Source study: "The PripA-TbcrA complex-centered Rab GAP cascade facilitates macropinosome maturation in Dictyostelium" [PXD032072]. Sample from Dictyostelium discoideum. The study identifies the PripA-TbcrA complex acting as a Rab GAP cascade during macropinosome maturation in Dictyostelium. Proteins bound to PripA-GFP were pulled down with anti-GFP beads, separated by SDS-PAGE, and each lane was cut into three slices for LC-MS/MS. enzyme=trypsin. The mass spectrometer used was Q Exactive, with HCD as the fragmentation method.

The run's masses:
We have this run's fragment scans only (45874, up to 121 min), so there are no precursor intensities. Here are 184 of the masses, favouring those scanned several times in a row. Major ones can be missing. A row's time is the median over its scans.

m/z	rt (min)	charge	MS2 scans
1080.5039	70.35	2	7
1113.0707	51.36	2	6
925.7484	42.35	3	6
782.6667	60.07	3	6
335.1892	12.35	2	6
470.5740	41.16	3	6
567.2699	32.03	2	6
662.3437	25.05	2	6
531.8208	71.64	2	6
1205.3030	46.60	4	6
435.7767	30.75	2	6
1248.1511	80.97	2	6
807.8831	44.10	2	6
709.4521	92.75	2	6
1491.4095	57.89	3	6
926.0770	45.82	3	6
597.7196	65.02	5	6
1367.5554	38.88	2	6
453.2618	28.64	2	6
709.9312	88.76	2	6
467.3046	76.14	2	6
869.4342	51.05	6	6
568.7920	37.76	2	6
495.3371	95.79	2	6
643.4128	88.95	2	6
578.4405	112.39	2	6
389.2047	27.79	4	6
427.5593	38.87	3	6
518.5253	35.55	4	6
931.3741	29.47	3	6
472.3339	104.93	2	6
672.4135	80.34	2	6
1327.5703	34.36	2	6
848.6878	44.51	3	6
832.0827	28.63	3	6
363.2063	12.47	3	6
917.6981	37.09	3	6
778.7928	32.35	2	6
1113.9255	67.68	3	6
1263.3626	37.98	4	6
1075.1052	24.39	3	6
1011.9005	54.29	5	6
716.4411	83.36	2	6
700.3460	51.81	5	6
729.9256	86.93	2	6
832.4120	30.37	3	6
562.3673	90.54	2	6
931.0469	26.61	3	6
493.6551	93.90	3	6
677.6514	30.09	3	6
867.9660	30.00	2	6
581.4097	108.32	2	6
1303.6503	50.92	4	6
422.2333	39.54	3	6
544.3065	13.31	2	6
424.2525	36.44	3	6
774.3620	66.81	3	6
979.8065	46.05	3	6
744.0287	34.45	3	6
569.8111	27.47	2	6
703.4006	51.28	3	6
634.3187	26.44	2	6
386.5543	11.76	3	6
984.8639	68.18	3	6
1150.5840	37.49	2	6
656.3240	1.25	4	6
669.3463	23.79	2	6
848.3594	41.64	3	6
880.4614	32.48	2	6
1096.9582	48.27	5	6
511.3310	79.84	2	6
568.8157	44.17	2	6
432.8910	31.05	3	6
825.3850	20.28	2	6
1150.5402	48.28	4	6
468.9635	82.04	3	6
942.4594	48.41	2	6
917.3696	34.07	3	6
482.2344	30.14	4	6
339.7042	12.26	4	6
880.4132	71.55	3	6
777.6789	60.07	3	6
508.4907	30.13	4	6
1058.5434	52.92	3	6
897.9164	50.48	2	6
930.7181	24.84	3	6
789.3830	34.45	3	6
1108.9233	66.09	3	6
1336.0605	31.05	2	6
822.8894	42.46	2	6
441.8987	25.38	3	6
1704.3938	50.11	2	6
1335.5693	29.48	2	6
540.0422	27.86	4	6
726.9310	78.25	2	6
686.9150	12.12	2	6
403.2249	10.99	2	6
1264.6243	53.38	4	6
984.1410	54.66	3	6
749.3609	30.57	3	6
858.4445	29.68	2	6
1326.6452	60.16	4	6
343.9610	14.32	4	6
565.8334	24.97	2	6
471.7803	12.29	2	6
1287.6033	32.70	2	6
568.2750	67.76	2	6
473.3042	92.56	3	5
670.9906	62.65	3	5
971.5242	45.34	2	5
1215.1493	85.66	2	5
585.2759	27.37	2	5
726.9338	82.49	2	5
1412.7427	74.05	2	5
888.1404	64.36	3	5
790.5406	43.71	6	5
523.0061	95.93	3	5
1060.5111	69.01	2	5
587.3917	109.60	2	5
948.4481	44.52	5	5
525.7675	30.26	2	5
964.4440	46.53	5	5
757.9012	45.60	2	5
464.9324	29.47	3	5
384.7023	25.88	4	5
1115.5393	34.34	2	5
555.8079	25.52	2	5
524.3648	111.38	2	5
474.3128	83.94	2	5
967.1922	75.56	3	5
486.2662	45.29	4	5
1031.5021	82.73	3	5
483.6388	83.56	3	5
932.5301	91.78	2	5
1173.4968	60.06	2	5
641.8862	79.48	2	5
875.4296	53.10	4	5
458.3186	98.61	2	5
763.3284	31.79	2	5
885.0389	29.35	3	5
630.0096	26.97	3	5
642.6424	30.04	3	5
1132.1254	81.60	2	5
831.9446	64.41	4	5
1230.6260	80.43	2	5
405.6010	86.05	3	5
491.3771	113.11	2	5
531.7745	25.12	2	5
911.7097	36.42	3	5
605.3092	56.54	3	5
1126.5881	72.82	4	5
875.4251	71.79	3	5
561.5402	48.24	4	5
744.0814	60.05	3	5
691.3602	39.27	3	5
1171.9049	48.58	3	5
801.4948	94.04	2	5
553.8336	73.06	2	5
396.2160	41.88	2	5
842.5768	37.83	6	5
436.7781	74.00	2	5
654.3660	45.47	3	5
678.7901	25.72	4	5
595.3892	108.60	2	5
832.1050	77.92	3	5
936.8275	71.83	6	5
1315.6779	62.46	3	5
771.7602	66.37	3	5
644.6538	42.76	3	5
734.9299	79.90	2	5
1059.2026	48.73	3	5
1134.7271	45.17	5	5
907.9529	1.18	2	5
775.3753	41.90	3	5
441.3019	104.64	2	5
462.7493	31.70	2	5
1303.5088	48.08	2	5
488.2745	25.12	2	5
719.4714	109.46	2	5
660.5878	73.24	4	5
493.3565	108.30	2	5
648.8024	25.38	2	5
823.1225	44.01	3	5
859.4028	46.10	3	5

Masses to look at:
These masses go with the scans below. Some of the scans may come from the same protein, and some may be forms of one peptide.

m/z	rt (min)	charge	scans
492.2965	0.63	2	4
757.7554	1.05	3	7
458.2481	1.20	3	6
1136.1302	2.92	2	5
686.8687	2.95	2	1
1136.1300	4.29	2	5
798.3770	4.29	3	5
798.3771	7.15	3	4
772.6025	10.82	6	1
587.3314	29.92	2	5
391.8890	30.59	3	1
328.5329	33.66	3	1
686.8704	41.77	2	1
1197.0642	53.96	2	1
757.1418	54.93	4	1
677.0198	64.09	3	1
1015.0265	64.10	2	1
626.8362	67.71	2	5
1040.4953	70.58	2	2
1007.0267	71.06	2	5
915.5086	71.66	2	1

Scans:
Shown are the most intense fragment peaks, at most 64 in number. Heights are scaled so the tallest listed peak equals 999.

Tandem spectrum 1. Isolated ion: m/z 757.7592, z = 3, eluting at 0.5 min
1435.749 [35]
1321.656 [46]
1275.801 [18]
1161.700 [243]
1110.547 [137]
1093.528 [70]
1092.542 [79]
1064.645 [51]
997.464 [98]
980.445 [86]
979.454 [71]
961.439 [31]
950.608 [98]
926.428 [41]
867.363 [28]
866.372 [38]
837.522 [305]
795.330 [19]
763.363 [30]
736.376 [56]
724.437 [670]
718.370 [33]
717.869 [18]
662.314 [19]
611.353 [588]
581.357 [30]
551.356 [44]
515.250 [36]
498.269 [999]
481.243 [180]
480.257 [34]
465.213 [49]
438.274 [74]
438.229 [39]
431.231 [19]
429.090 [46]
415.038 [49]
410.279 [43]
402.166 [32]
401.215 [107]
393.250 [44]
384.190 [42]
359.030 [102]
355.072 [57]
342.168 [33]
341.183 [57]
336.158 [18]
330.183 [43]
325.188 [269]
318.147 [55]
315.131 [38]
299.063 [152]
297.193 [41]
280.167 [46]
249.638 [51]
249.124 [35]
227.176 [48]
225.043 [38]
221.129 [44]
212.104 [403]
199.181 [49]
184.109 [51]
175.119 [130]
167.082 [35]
ID: ISFTFSNEALPNLLILPPER
Chance of being right: 0.99
Fragment annotation: y1 175.119 | y3 401.215 | y4 498.269 | y4^2 249.638 | y5 611.353 | y6 724.437 | y7 837.522 | y8 950.608 | y9 1064.645 | y10 1161.700 | y10^2 581.357 | b8 926.428 | b9 997.464 | b10 1110.547 | b12 1321.656 | y3-NH3 384.190 | y4-H2O 480.257 | y4-NH3 481.243 | b3-H2O 330.183 | b4-H2O 431.231 | b9-H2O 979.454 | b9-NH3 980.445 | b10-H2O 1092.542 | b10-NH3 1093.528 | internal-PN-CO 184.109 | internal-LL-CO 199.181 | internal-PN 212.104 | internal-FT-CO 221.129 | internal-LL 227.176 | internal-FT 249.124 | internal-NEA 315.131 | internal-SFT-H2O 318.147 | internal-LPN 325.188 | internal-SFT 336.158 | internal-SNEA 402.166 | internal-LPNL 438.274 | internal-PNLLI 551.356

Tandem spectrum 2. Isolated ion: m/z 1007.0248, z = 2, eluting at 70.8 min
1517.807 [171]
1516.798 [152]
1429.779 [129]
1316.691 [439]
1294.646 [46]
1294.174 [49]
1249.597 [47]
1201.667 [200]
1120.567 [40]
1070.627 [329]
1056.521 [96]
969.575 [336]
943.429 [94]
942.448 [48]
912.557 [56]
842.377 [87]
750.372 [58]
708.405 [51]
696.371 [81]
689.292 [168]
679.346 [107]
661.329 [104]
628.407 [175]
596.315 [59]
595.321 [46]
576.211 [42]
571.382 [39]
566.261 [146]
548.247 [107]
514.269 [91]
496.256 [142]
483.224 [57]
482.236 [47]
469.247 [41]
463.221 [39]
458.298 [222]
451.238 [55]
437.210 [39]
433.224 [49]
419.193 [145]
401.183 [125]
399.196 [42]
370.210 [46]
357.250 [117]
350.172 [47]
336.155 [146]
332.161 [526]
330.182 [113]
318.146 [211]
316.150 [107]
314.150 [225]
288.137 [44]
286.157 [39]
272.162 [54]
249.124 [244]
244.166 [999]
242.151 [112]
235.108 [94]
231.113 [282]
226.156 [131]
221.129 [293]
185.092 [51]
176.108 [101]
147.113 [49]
ID: FTTFSIDMTGGNIGITIPK
Chance of being right: 0.99
Fragment annotation: y1 147.113 | y2 244.166 | y3 357.250 | y4 458.298 | y5 571.382 | y6 628.407 | y9 912.557 | y10 969.575 | y11 1070.627 | y12 1201.667 | y13 1316.691 | y14 1429.779 | y15 1516.798 | b2 249.124 | b3 350.172 | b8 943.429 | y2-H2O 226.156 | b2-H2O 231.113 | b3-H2O 332.161 | b5-H2O 566.261 | b6-H2O 679.346 | a2 221.129 | internal-FS 235.108 | internal-GIT 272.162 | internal-SID 316.150 | internal-TFS-H2O 318.146 | internal-TFS 336.155 | internal-FSID 463.221 | y15 iso1 1517.807

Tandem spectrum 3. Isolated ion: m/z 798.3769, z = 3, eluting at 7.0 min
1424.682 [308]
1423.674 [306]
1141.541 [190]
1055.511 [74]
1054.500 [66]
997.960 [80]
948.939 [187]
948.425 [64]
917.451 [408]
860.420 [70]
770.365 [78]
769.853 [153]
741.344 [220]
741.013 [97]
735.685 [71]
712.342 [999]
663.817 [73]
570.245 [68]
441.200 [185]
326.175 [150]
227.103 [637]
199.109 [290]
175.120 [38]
ID: TAPEVDEIDPGQSHGFFEVYR
Chance of being right: 0.99
Fragment annotation: y1 175.120 | y6 860.420 | y7 917.451 | y8 1054.500 | y9 1141.541 | y11^2 663.817 | y12 1423.674 | y12^2 712.342 | y13^2 769.853 | y16^2 948.425 | y17^2 997.960 | y19^3 741.013 | internal-PE-CO 199.109 | internal-PE 227.103 | internal-PEVD 441.200 | y19^3 iso1 741.344 | y8 iso1 1055.511 | y12 iso1 1424.682

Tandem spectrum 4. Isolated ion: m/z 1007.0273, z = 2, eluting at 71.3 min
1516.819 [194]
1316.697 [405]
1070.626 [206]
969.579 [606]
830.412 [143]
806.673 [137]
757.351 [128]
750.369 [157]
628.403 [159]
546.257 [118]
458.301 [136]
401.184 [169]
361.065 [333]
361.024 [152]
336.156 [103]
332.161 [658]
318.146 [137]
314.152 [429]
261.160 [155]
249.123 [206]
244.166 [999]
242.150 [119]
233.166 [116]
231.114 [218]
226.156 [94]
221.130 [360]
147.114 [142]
The same precursor as scan 2. Recurring here: that scan's y1, y2, y4, y6, y10, y11, y13 and y15.
ID: FTTFSIDMTGGNIGITIPK
Chance of being right: 0.99
Fragment annotation: y1 147.114 | y2 244.166 | y4 458.301 | y6 628.403 | y10 969.579 | y11 1070.626 | y13 1316.697 | y15 1516.819 | b2 249.123 | y2-H2O 226.156 | b2-H2O 231.114 | b3-H2O 332.161 | a2 221.130 | internal-TFS-H2O 318.146 | internal-TFS 336.156

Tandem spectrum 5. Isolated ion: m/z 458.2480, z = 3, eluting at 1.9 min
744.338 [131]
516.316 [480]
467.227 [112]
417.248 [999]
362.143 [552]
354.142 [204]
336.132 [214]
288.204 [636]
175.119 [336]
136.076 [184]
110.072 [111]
ID: ESHLYNLVEIR
Chance of being right: 0.99
Fragment annotation: y1 175.119 | y2 288.204 | y3 417.248 | y4 516.316 | b3 354.142 | b4 467.227 | b6 744.338 | b3-H2O 336.132 | imm. H 110.072 | imm. Y 136.076

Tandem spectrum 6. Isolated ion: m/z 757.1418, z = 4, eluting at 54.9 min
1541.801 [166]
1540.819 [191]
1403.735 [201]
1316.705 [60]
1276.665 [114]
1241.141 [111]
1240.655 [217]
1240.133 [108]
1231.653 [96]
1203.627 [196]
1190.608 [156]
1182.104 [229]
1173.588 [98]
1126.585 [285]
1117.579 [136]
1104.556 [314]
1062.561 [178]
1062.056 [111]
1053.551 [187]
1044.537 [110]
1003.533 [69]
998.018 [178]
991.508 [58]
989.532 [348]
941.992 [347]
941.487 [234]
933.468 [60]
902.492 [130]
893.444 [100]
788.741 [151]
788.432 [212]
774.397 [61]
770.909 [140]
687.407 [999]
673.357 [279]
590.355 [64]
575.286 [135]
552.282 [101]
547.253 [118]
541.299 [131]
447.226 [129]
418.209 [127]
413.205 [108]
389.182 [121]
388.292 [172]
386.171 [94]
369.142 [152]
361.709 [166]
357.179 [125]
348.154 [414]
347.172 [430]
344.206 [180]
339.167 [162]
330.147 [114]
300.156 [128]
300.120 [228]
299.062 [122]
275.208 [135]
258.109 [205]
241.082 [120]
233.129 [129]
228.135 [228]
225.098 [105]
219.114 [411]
ID: AQFAEVQEQLNQVHSLVDSKTPSDLNK
Chance of being right: 0.75
Not ruled out: anything else 0.25
Fragment annotation: y6 673.357 | y7 774.397 | y8 902.492 | y9 989.532 | y10 1104.556 | y11 1203.627 | y12 1316.705 | y13 1403.735 | y14 1540.819 | y14^2 770.909 | y17^2 941.487 | y18^2 998.018 | y19^2 1062.056 | y21^2 1190.608 | y22^2 1240.133 | b3 347.172 | b4 418.209 | b5 547.253 | b20^2 1126.585 | y19-NH3^2 1053.551 | y21-NH3^2 1182.104 | y22-NH3^2 1231.653 | b3-NH3 330.147 | b20-H2O^2 1117.579 | internal-PSD 300.120 | internal-AEV 300.156 | internal-EVQ-H2O 339.167 | internal-FAE 348.154 | internal-EVQ 357.179 | internal-PSDL 413.205 | internal-FAEV 447.226 | y17^2 iso1 941.992 | y19^2 iso1 1062.561

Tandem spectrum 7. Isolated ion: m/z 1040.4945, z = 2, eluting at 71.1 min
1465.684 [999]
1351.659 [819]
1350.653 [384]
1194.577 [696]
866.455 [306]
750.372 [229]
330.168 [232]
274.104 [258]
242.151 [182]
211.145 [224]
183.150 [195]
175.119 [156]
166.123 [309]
ID: GDTLDIDGVDDVEEFALTR
Chance of being right: 0.90
Fragment annotation: y1 175.119 | y10 1194.577 | y12 1350.653 | y13 1465.684 | b3 274.104 | internal-DTL 330.168

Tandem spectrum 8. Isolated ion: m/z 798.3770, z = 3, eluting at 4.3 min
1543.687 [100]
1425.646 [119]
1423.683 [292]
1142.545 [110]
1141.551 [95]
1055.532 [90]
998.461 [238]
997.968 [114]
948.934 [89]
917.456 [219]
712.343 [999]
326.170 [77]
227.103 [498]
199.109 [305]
The same precursor as scan 3, but 3 min earlier. The peaks in common include that scan's y7, y9, y12, y12^2 and y17^2.
ID: TAPEVDEIDPGQSHGFFEVYR
Chance of being right: 0.60
Not ruled out: anything else 0.40
Fragment annotation: y7 917.456 | y9 1141.551 | y12 1423.683 | y12^2 712.343 | y17^2 997.968 | internal-PE-CO 199.109 | internal-PE 227.103 | y17^2 iso1 998.461 | y9 iso1 1142.545

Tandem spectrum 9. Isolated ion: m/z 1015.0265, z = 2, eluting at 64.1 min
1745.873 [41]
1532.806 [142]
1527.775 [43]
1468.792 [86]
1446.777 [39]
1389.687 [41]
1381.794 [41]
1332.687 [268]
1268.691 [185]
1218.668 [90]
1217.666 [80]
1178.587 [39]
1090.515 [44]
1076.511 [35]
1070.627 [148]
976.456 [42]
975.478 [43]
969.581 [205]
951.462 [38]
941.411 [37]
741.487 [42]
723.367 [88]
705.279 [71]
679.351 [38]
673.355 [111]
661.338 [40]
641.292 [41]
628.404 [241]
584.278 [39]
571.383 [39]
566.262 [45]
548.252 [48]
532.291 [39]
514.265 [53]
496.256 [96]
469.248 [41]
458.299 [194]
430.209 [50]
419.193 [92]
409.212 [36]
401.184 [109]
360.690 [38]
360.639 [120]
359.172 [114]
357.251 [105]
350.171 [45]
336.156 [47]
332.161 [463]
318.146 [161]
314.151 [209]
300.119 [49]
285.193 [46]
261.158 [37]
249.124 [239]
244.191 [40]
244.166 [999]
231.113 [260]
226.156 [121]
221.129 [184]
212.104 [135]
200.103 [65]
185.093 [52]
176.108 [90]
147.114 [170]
Compared with scan 4, this peptide measures about 16.00 Da heavier. Shared peaks include that scan's b2, y1, y2, y4, y6, y10 and y11. Moved by the same mass: scan 4's y13 to 1332.687, y15 to 1532.806.
ID: FTTFSIDM(ox)TGGNIGITIPK
Chance of being right: 0.99
Fragment annotation: y1 147.114 | y2 244.166 | y3 357.251 | y4 458.299 | y5 571.383 | y6 628.404 | y7 741.487 | y10 969.581 | y11 1070.627 | y12 1217.666 | y13 1332.687 | y15 1532.806 | b2 249.124 | b3 350.171 | b5 584.278 | y2-H2O 226.156 | y13-CH4SO 1268.691 | b2-H2O 231.113 | b3-H2O 332.161 | b5-H2O 566.262 | b6-H2O 679.351 | b8-H2O 941.411 | a2 221.129 | internal-TFS-H2O 318.146 | internal-TFS 336.156 | y12 iso1 1218.668

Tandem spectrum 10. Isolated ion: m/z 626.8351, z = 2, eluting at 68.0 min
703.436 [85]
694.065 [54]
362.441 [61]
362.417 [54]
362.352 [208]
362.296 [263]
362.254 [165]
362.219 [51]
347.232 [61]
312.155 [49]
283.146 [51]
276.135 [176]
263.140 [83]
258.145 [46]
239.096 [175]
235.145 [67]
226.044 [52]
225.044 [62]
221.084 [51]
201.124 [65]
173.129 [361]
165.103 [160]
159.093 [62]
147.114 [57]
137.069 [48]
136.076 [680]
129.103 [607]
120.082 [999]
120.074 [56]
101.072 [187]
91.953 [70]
ID: unknown

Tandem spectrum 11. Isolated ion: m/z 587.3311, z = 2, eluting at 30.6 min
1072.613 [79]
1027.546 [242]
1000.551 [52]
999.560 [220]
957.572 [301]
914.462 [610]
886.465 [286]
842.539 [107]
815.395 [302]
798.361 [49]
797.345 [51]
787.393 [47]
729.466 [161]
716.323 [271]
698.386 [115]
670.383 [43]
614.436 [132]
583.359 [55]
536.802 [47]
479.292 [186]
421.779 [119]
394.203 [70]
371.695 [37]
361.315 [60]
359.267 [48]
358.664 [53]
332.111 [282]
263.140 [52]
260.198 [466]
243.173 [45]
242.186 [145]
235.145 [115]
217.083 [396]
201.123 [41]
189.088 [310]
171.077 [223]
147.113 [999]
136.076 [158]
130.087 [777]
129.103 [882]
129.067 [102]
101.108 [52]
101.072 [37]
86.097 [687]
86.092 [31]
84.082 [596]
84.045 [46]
ID: TDDIDRVVLK
Chance of being right: 0.99
Fragment annotation: y1 147.113 | y2 260.198 | y3 359.267 | y5 614.436 | y6 729.466 | y7^2 421.779 | y8 957.572 | y8^2 479.292 | y9 1072.613 | y9^2 536.802 | b2 217.083 | b3 332.111 | b6 716.323 | b6^2 358.664 | b7 815.395 | b8 914.462 | b9 1027.546 | y1-H2O 129.103 | y1-NH3 130.087 | y2-H2O 242.186 | y2-NH3 243.173 | b7-NH3 798.361 | a2 189.088 | a7 787.393 | a8 886.465 | imm. K-NH3 84.082 | imm. L/I 86.097 | imm. K 101.108

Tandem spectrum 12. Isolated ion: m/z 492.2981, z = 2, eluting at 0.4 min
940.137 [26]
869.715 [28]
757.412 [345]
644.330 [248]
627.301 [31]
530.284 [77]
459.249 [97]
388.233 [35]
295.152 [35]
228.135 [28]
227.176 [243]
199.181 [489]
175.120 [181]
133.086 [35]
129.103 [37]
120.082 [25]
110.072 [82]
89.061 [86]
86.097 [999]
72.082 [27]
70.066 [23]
ID: LLINAFHR
Chance of being right: 0.99
Fragment annotation: y1 175.120 | y3 459.249 | y4 530.284 | y5 644.330 | y6 757.412 | b2 227.176 | y2-NH3 295.152 | y5-NH3 627.301 | a2 199.181 | internal-IN 228.135 | imm. L/I 86.097 | imm. H 110.072 | imm. F 120.082

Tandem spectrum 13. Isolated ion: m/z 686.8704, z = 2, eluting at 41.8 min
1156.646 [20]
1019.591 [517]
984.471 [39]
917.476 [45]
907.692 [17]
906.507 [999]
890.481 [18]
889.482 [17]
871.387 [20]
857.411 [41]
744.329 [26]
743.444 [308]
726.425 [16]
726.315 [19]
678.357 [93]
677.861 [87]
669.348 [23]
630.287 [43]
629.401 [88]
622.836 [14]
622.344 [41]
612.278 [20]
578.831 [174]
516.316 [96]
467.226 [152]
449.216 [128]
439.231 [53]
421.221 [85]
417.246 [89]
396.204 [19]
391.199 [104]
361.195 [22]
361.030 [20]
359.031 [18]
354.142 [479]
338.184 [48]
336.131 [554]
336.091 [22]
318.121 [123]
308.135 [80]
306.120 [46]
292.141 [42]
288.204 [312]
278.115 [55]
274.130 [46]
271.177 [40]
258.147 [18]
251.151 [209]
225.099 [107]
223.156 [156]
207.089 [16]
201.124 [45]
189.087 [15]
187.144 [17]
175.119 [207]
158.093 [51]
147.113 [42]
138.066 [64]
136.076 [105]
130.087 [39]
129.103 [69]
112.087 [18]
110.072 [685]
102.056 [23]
The same neutral mass as scan 5, at another charge, but 40 min later. The peaks in common include scan 5's b3, b4, b6, y1, y2, y3 and y4.
ID: ESHLYNLVEIR
Chance of being right: 0.99
Fragment annotation: y1 175.119 | y2 288.204 | y3 417.246 | y4 516.316 | y5 629.401 | y6 743.444 | y7 906.507 | y8 1019.591 | y9 1156.646 | y9^2 578.831 | y10^2 622.344 | b3 354.142 | b4 467.226 | b5 630.287 | b6 744.329 | b7 857.411 | y1-NH3 158.093 | y2-NH3 271.177 | y7-NH3 889.482 | b3-H2O 336.131 | b4-H2O 449.216 | b5-H2O 612.278 | a1 102.056 | a2 189.087 | a4 439.231 | precursor-H2O^2 677.861 | precursor-NH3^2 678.357 | internal-SH-H2O 207.089 | internal-HL-CO 223.156 | internal-SH 225.099 | internal-HL 251.151 | internal-YN 278.115 | internal-SHL 338.184 | internal-LYN 391.199 | imm. H 110.072 | imm. R-NH3 112.087 | imm. Y 136.076 | y7-NH3 iso1 890.481

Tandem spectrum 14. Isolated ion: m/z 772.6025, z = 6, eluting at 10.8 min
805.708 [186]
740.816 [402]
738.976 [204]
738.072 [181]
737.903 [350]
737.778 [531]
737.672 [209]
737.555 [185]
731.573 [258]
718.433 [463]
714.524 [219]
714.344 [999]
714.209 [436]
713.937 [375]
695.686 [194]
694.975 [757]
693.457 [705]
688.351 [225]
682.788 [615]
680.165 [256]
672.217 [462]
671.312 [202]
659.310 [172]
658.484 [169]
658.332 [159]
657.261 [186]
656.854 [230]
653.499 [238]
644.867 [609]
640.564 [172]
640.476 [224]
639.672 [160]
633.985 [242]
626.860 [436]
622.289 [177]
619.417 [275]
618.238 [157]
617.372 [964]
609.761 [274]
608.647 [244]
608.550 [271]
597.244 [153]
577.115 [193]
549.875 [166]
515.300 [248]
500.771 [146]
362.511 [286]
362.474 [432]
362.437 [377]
ID: no reliable match

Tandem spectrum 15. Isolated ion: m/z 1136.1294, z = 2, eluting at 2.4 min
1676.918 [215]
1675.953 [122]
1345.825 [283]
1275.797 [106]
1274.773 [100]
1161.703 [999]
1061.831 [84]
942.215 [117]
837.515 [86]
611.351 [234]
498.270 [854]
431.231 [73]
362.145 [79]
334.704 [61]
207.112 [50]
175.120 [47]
The same neutral mass as scan 1, in a different charge state, but 2 min later. Shared peaks include scan 1's y1, y4, y5, y7 and y10.
ID: ISFTFSNEALPNLLILPPER
Chance of being right: 0.90
Fragment annotation: y1 175.120 | y4 498.270 | y5 611.351 | y7 837.515 | y10 1161.703 | y11 1274.773 | y12 1345.825 | y15 1675.953 | b4-H2O 431.231

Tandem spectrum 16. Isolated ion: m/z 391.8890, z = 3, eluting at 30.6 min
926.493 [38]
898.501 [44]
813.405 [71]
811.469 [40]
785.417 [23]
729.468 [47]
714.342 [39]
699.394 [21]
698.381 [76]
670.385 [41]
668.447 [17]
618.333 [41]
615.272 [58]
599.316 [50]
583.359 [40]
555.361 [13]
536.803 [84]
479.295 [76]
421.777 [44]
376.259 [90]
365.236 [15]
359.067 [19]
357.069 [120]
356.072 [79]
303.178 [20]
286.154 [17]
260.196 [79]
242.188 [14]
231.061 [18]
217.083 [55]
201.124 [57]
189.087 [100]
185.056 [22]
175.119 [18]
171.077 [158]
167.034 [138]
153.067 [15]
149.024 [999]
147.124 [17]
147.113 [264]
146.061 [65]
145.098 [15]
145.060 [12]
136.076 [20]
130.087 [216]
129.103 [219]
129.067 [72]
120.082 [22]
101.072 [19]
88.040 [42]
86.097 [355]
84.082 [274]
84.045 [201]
Same neutral mass as scan 11, in a different charge state and at about the same time. The peaks in common include scan 11's b2, y1, y2, y6, y7^2, y8^2 and y9^2.
ID: TDDIDRVVLK
Chance of being right: 0.99
Fragment annotation: y1 147.113 | y2 260.196 | y6 729.468 | y6^2 365.236 | y7^2 421.777 | y8^2 479.295 | y9^2 536.803 | b2 217.083 | y1-H2O 129.103 | y1-NH3 130.087 | y2-H2O 242.188 | a2 189.087 | imm. K-NH3 84.082 | imm. L/I 86.097 | imm. D 88.040

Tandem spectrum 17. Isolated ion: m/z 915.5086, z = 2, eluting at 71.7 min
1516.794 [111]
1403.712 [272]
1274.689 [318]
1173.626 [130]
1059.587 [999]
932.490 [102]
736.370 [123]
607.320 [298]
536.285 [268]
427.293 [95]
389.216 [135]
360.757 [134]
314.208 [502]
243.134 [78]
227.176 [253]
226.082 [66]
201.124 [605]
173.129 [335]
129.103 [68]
ID: SIILETNPLLEAFGNAK
Chance of being right: 0.99
Fragment annotation: y4 389.216 | y5 536.285 | y6 607.320 | y7 736.370 | y10 1059.587 | y11 1173.626 | y12 1274.689 | y13 1403.712 | y14 1516.794 | b2 201.124 | b3 314.208 | b4 427.293 | y1-H2O 129.103 | a2 173.129 | internal-II 227.176 | internal-LE 243.134

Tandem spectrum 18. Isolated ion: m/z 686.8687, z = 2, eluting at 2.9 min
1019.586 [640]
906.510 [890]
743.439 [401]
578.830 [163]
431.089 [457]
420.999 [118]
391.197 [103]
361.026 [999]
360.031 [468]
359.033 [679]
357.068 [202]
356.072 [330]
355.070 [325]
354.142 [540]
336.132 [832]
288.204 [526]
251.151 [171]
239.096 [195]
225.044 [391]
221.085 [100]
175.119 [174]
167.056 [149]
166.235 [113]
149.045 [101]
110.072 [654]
Same neutral mass as scan 5, in a different charge state. Shared peaks include that scan's b3, y1 and y2.
ID: ESHLYNLVEIR
Chance of being right: 0.99
Fragment annotation: y1 175.119 | y2 288.204 | y6 743.439 | y7 906.510 | y8 1019.586 | y9^2 578.830 | b3 354.142 | b3-H2O 336.132 | internal-HL 251.151 | internal-LYN 391.197 | imm. H 110.072

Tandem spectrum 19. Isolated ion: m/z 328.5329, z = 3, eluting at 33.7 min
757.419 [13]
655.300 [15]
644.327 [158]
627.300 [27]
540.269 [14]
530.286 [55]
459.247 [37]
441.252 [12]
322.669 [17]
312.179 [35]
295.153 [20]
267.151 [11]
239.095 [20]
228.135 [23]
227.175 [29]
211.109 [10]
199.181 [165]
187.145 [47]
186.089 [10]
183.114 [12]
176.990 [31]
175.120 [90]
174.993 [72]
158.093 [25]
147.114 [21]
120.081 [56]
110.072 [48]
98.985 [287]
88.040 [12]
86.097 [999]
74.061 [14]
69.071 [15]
The same neutral mass as scan 12, at another charge, but 33 min later. The peaks in common include that scan's b2, y1, y3, y4, y5 and y6.
ID: LLINAFHR
Chance of being right: 0.99
Fragment annotation: y1 175.120 | y2 312.179 | y3 459.247 | y4 530.286 | y5 644.327 | y5^2 322.669 | y6 757.419 | b2 227.175 | y1-NH3 158.093 | y2-NH3 295.153 | y5-NH3 627.300 | a2 199.181 | internal-NA 186.089 | internal-IN 228.135 | imm. L/I 86.097 | imm. H 110.072 | imm. F 120.081

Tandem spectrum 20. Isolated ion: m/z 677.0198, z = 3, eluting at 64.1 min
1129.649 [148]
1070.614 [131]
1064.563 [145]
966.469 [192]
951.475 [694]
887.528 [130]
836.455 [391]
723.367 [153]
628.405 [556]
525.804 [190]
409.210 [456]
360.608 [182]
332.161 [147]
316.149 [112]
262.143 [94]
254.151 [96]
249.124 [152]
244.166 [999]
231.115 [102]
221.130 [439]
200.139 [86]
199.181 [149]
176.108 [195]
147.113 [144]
The same neutral mass as scan 9, at another charge and at about the same time. Shared peaks include that scan's b2, y1, y2, y6 and y11.
ID: FTTFSIDM(ox)TGGNIGITIPK
Chance of being right: 0.90
Fragment annotation: y1 147.113 | y2 244.166 | y6 628.405 | y11 1070.614 | b2 249.124 | b2-H2O 231.115 | b3-H2O 332.161 | a2 221.130 | internal-SID 316.149

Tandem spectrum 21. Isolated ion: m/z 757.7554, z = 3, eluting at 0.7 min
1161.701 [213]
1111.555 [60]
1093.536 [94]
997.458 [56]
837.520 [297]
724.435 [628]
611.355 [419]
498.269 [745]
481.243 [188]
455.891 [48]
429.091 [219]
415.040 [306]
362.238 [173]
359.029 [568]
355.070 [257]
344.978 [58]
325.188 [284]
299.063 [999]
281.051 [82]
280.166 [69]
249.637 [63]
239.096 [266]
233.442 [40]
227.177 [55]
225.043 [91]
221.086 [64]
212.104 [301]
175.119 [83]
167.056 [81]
The same neutral mass as scan 15, in a different charge state, but 2 min earlier. Recurring here: scan 15's y1, y4, y5, y7 and y10.
ID: ISFTFSNEALPNLLILPPER
Chance of being right: 0.90
Fragment annotation: y1 175.119 | y4 498.269 | y4^2 249.637 | y5 611.355 | y6 724.435 | y7 837.520 | y10 1161.701 | b9 997.458 | y4-NH3 481.243 | internal-PN 212.104 | internal-LL 227.177 | internal-LPN 325.188

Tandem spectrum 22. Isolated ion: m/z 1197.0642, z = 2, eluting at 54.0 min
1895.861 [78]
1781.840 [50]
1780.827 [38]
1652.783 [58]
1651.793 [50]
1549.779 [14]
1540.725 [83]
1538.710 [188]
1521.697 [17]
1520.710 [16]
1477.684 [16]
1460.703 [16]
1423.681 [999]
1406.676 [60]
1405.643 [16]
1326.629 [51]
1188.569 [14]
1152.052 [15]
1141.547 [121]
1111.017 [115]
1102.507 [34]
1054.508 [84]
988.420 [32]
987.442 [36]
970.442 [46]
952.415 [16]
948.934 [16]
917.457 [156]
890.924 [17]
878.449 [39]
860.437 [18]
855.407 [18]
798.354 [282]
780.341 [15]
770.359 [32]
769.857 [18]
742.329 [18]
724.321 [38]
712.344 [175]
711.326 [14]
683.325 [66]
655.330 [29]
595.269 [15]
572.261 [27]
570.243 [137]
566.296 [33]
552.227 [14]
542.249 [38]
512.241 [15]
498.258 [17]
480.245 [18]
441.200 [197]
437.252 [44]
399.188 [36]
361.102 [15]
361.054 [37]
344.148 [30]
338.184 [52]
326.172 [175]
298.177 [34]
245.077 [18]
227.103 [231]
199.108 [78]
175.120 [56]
Same neutral mass as scan 3, at another charge, but 47 min later. Recurring here: that scan's y1, y6, y7, y8, y9, y12, y12^2 and y13^2.
ID: TAPEVDEIDPGQSHGFFEVYR
Chance of being right: 0.99
Fragment annotation: y1 175.120 | y2 338.184 | y3 437.252 | y4 566.296 | y6 860.437 | y7 917.457 | y8 1054.508 | y9 1141.547 | y11 1326.629 | y12 1423.681 | y12^2 712.344 | y13 1538.710 | y13^2 769.857 | y14 1651.793 | y15 1780.827 | y15^2 890.924 | y16 1895.861 | y19^2 1111.017 | b4 399.188 | b5 498.258 | b7 742.329 | b8 855.407 | b9 970.442 | y13-H2O 1520.710 | y19-NH3^2 1102.507 | b5-H2O 480.245 | b6-H2O 595.269 | b7-H2O 724.321 | internal-PE-CO 199.108 | internal-PE 227.103 | internal-DE 245.077 | internal-PEV 326.172 | internal-EVD 344.148 | internal-PEVD 441.200 | internal-PEVDE 570.243 | internal-PEVDEI 683.325 | y13^2 iso1 770.359 | y14 iso1 1652.783 | y15 iso1 1781.840

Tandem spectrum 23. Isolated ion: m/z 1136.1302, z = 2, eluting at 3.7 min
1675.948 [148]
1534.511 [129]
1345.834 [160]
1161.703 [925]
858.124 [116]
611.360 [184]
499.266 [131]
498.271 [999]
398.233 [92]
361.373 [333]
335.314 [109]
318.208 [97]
The same neutral mass as scan 21, in a different charge state, but 3 min later. Shared peaks include that scan's y4, y5 and y10.
ID: ISFTFSNEALPNLLILPPER
Chance of being right: 0.90
Fragment annotation: y4 498.271 | y5 611.360 | y10 1161.703 | y12 1345.834 | y15 1675.948

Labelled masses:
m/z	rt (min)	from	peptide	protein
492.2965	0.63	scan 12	LLINAFHR	Leucine-rich repeat-containing protein (Q54B43)
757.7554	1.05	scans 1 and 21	ISFTFSNEALPNLLILPPER	Leucine-rich repeat-containing protein (Q54B43)
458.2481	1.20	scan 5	ESHLYNLVEIR	Leucine-rich repeat-containing protein (Q54B43)
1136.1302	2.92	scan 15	ISFTFSNEALPNLLILPPER	Leucine-rich repeat-containing protein (Q54B43)
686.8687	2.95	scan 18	ESHLYNLVEIR	Leucine-rich repeat-containing protein (Q54B43)
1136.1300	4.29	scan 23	ISFTFSNEALPNLLILPPER	Leucine-rich repeat-containing protein (Q54B43)
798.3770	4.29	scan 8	TAPEVDEIDPGQSHGFFEVYR (uncertain)	Leucine-rich repeat-containing protein (Q54B43), if the peptide is right
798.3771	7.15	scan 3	TAPEVDEIDPGQSHGFFEVYR	Leucine-rich repeat-containing protein (Q54B43)
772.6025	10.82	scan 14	unlabelled	-
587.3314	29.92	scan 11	TDDIDRVVLK	Leucine-rich repeat-containing protein (Q54B43)
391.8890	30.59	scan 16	TDDIDRVVLK	Leucine-rich repeat-containing protein (Q54B43)
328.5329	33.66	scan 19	LLINAFHR	Leucine-rich repeat-containing protein (Q54B43)
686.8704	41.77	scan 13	ESHLYNLVEIR	Leucine-rich repeat-containing protein (Q54B43)
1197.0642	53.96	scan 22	TAPEVDEIDPGQSHGFFEVYR	Leucine-rich repeat-containing protein (Q54B43)
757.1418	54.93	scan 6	AQFAEVQEQLNQVHSLVDSKTPSDLNK (uncertain)	-
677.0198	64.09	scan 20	FTTFSIDM(ox)TGGNIGITIPK	Leucine-rich repeat-containing protein (Q54B43)
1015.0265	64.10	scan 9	FTTFSIDM(ox)TGGNIGITIPK	Leucine-rich repeat-containing protein (Q54B43)
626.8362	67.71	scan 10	unlabelled	-
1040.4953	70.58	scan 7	GDTLDIDGVDDVEEFALTR	myoC
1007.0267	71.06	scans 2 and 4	FTTFSIDMTGGNIGITIPK	Leucine-rich repeat-containing protein (Q54B43)
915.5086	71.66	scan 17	SIILETNPLLEAFGNAK	myoC

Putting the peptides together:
- Scans 1, 2, 3, 4, 5, 9, 11, 12, 13, 15, 16, 18, 19, 20, 21, 22 and 23: 6 peptides of Leucine-rich repeat-containing protein (DDB_G0293920, Q54B43). These scans cover residues 65-153 of its 861 residues. Scan 8 may belong here too.
- Scans 7 and 17: 2 peptides of Myosin IC heavy chain (myoC, P42522). These scans cover residues 146-162 and 243-261 of its 1182 residues.